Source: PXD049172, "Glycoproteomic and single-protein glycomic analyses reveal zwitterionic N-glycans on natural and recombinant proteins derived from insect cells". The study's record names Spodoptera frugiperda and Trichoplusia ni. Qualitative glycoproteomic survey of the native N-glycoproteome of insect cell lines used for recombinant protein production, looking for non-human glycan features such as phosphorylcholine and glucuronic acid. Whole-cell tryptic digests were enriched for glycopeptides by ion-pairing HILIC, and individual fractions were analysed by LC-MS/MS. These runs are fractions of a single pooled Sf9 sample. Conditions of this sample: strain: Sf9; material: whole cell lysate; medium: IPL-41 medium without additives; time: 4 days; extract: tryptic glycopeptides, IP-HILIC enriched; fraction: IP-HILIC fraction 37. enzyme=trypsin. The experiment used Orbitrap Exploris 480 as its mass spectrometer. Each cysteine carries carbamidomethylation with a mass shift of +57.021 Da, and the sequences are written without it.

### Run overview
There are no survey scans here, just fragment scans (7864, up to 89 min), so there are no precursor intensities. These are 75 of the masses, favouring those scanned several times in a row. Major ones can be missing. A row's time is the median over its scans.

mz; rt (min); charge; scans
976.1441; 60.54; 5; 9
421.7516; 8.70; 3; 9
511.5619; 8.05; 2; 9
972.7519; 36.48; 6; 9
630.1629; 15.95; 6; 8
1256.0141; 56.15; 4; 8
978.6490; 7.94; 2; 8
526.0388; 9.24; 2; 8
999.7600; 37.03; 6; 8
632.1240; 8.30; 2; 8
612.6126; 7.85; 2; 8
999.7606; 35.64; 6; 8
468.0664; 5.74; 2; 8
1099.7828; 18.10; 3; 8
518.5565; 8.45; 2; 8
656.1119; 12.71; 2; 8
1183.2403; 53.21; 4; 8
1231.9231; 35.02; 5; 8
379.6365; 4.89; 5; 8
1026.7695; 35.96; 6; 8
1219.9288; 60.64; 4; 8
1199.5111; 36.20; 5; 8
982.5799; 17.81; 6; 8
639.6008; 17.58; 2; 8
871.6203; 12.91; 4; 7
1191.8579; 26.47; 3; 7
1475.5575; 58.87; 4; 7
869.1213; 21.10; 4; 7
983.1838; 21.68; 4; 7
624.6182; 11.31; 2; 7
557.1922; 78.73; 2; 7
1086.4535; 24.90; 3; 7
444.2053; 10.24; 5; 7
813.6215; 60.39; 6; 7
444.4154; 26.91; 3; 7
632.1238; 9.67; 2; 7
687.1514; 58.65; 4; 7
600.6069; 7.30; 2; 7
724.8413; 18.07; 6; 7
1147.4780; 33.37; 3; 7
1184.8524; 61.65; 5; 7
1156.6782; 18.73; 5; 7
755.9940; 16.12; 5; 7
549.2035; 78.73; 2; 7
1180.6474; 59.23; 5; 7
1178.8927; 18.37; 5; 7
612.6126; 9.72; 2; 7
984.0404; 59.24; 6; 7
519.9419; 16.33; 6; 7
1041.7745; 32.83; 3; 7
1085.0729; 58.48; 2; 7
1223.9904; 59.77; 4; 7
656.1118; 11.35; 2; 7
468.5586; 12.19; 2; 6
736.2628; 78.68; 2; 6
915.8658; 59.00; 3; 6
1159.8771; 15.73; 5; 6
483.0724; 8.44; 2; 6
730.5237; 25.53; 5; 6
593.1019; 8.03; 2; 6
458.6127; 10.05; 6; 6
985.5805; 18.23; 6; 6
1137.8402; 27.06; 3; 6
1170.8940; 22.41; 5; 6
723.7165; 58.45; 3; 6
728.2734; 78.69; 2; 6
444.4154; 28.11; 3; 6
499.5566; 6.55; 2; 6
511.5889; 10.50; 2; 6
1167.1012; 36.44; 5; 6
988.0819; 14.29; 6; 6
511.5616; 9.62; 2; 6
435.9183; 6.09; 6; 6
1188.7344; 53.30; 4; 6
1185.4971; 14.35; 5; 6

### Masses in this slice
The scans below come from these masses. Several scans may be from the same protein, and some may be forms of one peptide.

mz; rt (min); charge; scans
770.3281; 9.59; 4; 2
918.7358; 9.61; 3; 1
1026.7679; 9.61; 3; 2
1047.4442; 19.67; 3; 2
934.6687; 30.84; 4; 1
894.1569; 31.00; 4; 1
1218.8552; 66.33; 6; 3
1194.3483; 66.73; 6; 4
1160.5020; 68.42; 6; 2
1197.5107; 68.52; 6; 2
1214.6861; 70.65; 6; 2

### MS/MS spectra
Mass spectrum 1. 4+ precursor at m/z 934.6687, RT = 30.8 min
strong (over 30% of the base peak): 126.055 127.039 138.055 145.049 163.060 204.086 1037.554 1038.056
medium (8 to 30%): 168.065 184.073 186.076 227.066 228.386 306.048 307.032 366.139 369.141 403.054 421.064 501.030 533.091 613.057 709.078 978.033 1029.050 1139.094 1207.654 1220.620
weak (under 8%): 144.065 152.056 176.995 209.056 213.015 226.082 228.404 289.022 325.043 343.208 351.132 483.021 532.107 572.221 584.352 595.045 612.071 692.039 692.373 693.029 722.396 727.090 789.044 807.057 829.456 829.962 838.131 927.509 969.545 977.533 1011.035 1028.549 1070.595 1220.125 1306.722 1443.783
Assignments: y3 +PAR (343.208); y5 +QL (584.352); y9 (969.545); y10 +T (1070.595); y11 +H (1207.654); y12 +V (1306.722); y13 +H (1443.783); y13++ (722.396); y15++ +TL (829.456); ox HexNAc fragment (138.055); ox HexNAc fragment (144.065); ox HexNAc-2H2O (168.065); ox HexNAc-H2O (186.076); ox HexNAc (204.086); ox HexHexNAc (366.139); Y1+++ (692.039); Y1++ (1037.554); Y2++ (1139.094); Y3++ (1220.125); Y1+++ iso1 (692.373); y15++ iso1 (829.962); Y1++ iso1 (1038.056); Y3++ iso1 (1220.620)
Interpretation: N[Glycan:HexNAc2Hex9]VTLHVHTSQAVQLPAR - 0.90

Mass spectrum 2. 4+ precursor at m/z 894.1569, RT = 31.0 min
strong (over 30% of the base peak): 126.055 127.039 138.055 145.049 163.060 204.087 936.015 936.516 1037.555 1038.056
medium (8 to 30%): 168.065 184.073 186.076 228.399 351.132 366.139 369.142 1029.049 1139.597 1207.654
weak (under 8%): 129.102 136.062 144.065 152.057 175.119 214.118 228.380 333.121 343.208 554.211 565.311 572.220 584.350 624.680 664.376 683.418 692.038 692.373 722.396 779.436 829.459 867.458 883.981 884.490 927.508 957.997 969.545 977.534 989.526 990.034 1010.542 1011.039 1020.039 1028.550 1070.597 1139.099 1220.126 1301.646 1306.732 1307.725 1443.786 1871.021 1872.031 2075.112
Assignments: y1 +R (175.119); y3 +PA (343.208); y5 +QL (584.350); y6 +V (683.418); y9 +SQA (969.545); y10 +T (1070.597); y11 +H (1207.654); y12 +V (1306.732); y13 +H (1443.786); y13++ (722.396); y15++ +TL (829.459); b2 +NV (214.118); b5 +TLH (565.311); b6 +V (664.376); b9 +HTS (989.526); ox HexNAc fragment (138.055); ox HexNAc fragment (144.065); ox HexNAc-2H2O (168.065); ox HexNAc-H2O (186.076); ox HexNAc (204.087); ox HexHexNAc (366.139); Y1+++ (692.038); Y0++ (936.015); Y1++ (1037.555); Y2++ (1139.099); Y3++ (1220.126); Y0 (1871.021); Y1+++ iso1 (692.373); Y0++ iso1 (936.516); Y1++ iso1 (1038.056); Y2++ iso1 (1139.597); y12 iso1 (1307.725); Y0 iso1 (1872.031)
Interpretation: N[Glycan:HexNAc2Hex8]VTLHVHTSQAVQLPAR - 0.90

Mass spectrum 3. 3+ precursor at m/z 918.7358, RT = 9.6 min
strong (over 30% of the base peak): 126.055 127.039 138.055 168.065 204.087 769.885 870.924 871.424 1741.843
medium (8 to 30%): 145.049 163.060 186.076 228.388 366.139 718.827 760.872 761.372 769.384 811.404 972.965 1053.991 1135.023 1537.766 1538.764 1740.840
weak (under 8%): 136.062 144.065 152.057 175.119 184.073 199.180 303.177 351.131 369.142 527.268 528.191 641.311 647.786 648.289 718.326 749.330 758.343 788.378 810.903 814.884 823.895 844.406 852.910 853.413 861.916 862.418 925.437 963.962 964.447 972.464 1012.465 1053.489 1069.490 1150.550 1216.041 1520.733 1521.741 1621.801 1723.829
Assignments: y1 +R (175.119); y2 +Q (303.177); y4 +SH (527.268); y5 +N (641.311); y6 +F (788.378); y7 +H (925.437); y8 +S (1012.465); y9 +G (1069.490); y11-NH3++ (647.786); a2 (199.180); ox HexNAc fragment (138.055); ox HexNAc fragment (144.065); ox HexNAc-2H2O (168.065); ox HexNAc-H2O (186.076); ox HexNAc (204.087); ox HexHexNAc (366.139); ox Hex2HexNAc (528.191); Y0++ (769.384); Y1++ (870.924); Y2++ (972.464); Y3++ (1053.489); Y0 (1537.766); Y1 (1740.840); y11-NH3++ iso1 (648.289); Y0++ iso1 (769.885); Y0 iso1 (1538.764)
Interpretation: LLQN[Glycan:HexNAc2Hex5]GSHFNSHQR - 0.90

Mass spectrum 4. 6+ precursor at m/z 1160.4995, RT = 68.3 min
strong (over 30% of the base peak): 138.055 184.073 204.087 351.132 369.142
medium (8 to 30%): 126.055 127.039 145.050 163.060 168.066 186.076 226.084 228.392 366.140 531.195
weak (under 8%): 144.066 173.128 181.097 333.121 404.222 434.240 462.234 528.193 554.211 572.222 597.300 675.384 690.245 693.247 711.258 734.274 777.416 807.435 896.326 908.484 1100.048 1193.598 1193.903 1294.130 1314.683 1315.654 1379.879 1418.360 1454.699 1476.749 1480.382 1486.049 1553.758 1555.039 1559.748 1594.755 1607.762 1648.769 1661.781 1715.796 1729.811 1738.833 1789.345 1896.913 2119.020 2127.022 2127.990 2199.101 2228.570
Assignments: nothing assigned
Interpretation: not identified

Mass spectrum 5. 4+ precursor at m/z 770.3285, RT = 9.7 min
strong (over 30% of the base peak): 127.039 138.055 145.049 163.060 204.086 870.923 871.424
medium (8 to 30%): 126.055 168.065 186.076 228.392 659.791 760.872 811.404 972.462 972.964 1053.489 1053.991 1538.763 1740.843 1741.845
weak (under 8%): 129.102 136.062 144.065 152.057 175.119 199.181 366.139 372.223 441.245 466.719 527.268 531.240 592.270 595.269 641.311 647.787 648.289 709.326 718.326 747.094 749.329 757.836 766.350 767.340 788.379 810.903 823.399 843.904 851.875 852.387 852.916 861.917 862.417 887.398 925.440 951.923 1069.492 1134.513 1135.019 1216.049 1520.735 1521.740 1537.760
Assignments: y1 +R (175.119); y4 +SHQ (527.268); y5 +N (641.311); y6 +F (788.379); y7 +H (925.440); y9 +GS (1069.492); y10++ +N (592.270); y11-NH3++ (647.787); a2 (199.181); ox HexNAc fragment (138.055); ox HexNAc fragment (144.065); ox HexNAc-2H2O (168.065); ox HexNAc-H2O (186.076); ox HexNAc (204.086); ox HexHexNAc (366.139); Y1++ (870.923); Y2++ (972.462); Y3++ (1053.489); Y4++ (1134.513); Y0 (1537.760); Y1 (1740.843); y11-NH3++ iso1 (648.289); Y1++ iso1 (871.424); Y2++ iso1 (972.964); Y3++ iso1 (1053.991); Y4++ iso1 (1135.019); Y0 iso1 (1538.763); Y1 iso1 (1741.845)
Interpretation: LLQN[Glycan:HexNAc2Hex7]GSHFNSHQR - 0.90

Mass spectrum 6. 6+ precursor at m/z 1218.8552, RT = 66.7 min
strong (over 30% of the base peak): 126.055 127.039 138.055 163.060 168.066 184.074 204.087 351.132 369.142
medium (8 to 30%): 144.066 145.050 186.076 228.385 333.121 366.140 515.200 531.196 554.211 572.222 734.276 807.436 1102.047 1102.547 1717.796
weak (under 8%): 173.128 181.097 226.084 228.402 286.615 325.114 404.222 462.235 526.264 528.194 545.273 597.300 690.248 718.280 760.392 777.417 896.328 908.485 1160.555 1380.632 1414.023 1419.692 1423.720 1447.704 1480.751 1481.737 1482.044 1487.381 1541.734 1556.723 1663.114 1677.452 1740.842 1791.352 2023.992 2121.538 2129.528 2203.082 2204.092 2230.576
Assignments: nothing assigned
Interpretation: none found

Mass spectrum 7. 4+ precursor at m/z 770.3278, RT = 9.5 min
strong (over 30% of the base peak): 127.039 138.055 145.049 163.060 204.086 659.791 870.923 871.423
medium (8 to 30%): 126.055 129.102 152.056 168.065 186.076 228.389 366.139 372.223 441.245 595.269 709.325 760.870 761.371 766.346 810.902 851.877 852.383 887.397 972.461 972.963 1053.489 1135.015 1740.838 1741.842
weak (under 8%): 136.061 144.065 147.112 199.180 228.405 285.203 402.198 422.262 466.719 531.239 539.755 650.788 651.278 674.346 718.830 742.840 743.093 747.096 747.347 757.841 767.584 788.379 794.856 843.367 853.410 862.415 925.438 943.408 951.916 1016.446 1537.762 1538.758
Assignments: nothing assigned
Interpretation: unidentified

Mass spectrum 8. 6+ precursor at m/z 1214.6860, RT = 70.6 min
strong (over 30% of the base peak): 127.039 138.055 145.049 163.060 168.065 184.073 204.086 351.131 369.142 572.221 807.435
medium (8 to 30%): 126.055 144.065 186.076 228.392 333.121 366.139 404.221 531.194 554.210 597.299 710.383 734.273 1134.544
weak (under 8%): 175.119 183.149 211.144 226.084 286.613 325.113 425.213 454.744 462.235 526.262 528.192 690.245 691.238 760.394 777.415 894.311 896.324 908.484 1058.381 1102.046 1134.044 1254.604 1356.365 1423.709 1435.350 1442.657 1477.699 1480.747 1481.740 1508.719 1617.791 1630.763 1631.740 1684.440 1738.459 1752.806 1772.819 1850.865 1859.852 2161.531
Assignments: nothing assigned
Interpretation: unassigned

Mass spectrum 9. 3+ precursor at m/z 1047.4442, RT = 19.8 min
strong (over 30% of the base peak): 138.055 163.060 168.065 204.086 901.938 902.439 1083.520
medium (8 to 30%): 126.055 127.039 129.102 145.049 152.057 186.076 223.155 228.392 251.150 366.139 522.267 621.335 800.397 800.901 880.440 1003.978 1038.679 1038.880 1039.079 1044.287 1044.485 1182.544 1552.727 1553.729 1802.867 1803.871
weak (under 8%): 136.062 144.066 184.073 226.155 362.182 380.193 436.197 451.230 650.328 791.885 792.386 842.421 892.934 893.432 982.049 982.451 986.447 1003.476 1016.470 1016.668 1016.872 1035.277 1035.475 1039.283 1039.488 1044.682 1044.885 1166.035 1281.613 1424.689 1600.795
Assignments: y3 +TCR (436.197); y5 +TI (650.328); b2 +HI (251.150); b3 +E (380.193); b4 +A (451.230); b5 +A (522.267); b6 +V (621.335); b3-H2O (362.182); a2 (223.155); ox HexNAc fragment (138.055); ox HexNAc fragment (144.066); ox HexNAc-2H2O (168.065); ox HexNAc-H2O (186.076); ox HexNAc (204.086); ox HexHexNAc (366.139); Y0++ (800.397); Y1++ (901.938); Y2++ (1003.476); Y1 (1802.867); Y0++ iso1 (800.901); Y1++ iso1 (902.439); Y2++ iso1 (1003.978); Y1 iso1 (1803.871)
Interpretation: HIEAAVGSN[Glycan:HexNAc2Hex7]ATITCR - 0.90

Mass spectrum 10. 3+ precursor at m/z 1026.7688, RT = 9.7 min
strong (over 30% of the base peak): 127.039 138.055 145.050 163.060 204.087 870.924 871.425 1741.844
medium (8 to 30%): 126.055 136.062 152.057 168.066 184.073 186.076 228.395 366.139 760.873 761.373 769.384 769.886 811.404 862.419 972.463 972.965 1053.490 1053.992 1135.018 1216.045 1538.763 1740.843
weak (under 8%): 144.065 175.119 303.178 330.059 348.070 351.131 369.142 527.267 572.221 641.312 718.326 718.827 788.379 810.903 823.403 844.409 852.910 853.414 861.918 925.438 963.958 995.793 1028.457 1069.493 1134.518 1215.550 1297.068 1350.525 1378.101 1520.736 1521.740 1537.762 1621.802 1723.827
Assignments: y1 +R (175.119); y2 +Q (303.178); y4 +SH (527.267); y5 +N (641.312); y6 +F (788.379); y7 +H (925.438); y9 +GS (1069.493); ox HexNAc fragment (138.055); ox HexNAc fragment (144.065); ox HexNAc-2H2O (168.066); ox HexNAc-H2O (186.076); ox HexNAc (204.087); ox HexHexNAc (366.139); Y0++ (769.384); Y1++ (870.924); Y2++ (972.463); Y3++ (1053.490); Y4++ (1134.518); Y5++ (1215.550); Y0 (1537.762); Y1 (1740.843); Y0++ iso1 (769.886); Y1++ iso1 (871.425); Y0 iso1 (1538.763); Y1 iso1 (1741.844)
Interpretation: LLQN[Glycan:HexNAc2Hex7]GSHFNSHQR - 0.90

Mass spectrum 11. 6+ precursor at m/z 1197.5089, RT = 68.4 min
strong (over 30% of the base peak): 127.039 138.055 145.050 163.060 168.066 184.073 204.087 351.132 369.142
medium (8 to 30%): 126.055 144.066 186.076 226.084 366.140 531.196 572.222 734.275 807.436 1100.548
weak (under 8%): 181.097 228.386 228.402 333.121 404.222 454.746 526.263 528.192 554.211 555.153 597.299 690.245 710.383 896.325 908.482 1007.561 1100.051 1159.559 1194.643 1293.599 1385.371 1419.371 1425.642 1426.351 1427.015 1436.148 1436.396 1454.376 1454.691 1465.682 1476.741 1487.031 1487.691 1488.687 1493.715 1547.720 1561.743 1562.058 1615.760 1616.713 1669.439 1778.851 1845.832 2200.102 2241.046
Assignments: nothing assigned
Interpretation: no peptide assigned

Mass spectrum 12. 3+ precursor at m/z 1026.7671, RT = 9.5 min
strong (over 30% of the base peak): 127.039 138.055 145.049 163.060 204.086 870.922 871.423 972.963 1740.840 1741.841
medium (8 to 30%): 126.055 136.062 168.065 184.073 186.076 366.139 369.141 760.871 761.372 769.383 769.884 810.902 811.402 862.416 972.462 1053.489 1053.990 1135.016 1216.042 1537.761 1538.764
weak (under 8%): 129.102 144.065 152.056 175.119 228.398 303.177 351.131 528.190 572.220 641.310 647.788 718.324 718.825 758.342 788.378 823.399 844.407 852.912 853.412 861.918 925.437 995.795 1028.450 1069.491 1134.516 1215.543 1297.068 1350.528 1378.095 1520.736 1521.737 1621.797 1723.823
Assignments: y1 +R (175.119); y2 +Q (303.177); y5 +NSH (641.310); y6 +F (788.378); y7 +H (925.437); y9 +GS (1069.491); y11-NH3++ (647.788); ox HexNAc fragment (138.055); ox HexNAc fragment (144.065); ox HexNAc-2H2O (168.065); ox HexNAc-H2O (186.076); ox HexNAc (204.086); ox HexHexNAc (366.139); ox Hex2HexNAc (528.190); Y0++ (769.383); Y1++ (870.922); Y2++ (972.462); Y3++ (1053.489); Y4++ (1134.516); Y5++ (1215.543); Y0 (1537.761); Y1 (1740.840); Y0++ iso1 (769.884); Y1++ iso1 (871.423); Y2++ iso1 (972.963); Y0 iso1 (1538.764); Y1 iso1 (1741.841)
Interpretation: LLQN[Glycan:HexNAc2Hex7]GSHFNSHQR - 0.90

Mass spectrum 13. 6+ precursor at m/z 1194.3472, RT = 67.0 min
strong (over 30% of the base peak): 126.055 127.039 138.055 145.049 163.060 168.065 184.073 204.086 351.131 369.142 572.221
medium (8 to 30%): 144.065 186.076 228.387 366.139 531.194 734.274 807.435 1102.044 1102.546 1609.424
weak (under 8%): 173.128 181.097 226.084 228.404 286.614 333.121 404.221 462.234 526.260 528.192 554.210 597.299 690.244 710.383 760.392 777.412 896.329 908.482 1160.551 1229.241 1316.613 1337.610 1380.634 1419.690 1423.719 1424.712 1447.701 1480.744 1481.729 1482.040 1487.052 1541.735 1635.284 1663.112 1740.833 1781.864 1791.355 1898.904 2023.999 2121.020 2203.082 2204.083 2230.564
Assignments: nothing assigned
Interpretation: no reliable match

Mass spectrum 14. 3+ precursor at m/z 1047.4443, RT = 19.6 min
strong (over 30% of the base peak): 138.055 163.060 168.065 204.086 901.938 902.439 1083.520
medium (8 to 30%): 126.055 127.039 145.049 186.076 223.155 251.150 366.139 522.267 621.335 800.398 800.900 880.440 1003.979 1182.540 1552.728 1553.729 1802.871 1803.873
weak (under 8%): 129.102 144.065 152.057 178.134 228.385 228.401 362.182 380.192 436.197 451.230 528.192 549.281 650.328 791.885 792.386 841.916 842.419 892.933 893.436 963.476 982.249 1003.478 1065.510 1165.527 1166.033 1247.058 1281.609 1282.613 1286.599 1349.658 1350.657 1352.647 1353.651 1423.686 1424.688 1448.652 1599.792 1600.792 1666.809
Assignments: y3 +TCR (436.197); y4 +I (549.281); y5 +T (650.328); y13 (1349.658); b2 +HI (251.150); b3 +E (380.192); b4 +A (451.230); b5 +A (522.267); b6 +V (621.335); b3-H2O (362.182); a2 (223.155); ox HexNAc fragment (138.055); ox HexNAc fragment (144.065); ox HexNAc-2H2O (168.065); ox HexNAc-H2O (186.076); ox HexNAc (204.086); ox HexHexNAc (366.139); ox Hex2HexNAc (528.192); Y0++ (800.398); Y1++ (901.938); Y2++ (1003.478); Y4++ (1165.527); Y0 (1599.792); Y1 (1802.871); Y0++ iso1 (800.900); Y1++ iso1 (902.439); Y2++ iso1 (1003.979); Y4++ iso1 (1166.033); y13 iso1 (1350.657); Y0 iso1 (1600.792); Y1 iso1 (1803.873)
Interpretation: HIEAAVGSN[Glycan:HexNAc2Hex7]ATITCR - 0.90

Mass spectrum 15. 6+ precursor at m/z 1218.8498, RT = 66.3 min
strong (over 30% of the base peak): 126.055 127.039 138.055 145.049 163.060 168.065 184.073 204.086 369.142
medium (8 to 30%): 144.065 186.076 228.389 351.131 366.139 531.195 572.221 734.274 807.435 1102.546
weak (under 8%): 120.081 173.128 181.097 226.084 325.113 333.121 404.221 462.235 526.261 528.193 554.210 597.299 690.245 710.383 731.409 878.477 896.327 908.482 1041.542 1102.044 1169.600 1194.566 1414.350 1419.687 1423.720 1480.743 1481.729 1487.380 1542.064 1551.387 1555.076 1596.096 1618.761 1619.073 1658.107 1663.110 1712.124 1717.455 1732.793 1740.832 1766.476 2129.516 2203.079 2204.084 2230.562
Assignments: nothing assigned
Interpretation: none found

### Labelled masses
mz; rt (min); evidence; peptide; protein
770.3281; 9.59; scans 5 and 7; LLQN[Glycan:HexNAc2Hex7]GSHFNSHQR; Leucine-rich repeat-containing protein 4B (A0A9R0CYT7)
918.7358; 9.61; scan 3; LLQN[Glycan:HexNAc2Hex5]GSHFNSHQR; Leucine-rich repeat-containing protein 4B (A0A9R0CYT7)
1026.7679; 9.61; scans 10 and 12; LLQN[Glycan:HexNAc2Hex7]GSHFNSHQR; Leucine-rich repeat-containing protein 4B (A0A9R0CYT7)
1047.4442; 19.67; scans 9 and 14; HIEAAVGSN[Glycan:HexNAc2Hex7]ATITCR; Leucine-rich repeat-containing protein 4B (A0A9R0CYT7)
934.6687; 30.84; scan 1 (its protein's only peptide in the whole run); N[Glycan:HexNAc2Hex9]VTLHVHTSQAVQLPAR; LOW QUALITY PROTEIN: transmembrane protein 131 (A0A9R0ELB0) (rests on one peptide)
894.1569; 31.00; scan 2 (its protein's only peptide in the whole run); N[Glycan:HexNAc2Hex8]VTLHVHTSQAVQLPAR; LOW QUALITY PROTEIN: transmembrane protein 131 (A0A9R0ELB0) (rests on one peptide)
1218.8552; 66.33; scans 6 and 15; no label; -
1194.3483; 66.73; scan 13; no label; -
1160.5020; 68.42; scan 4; no label; -
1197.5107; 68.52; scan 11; no label; -
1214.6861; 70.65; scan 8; no label; -

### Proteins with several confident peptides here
- Scans 3, 5, 9, 10, 12 and 14: 2 peptides of Leucine-rich repeat-containing protein 4B (LOC118265358, A0A9R0CYT7). These scans cover residues 270-284 and 301-313 of its 648 residues.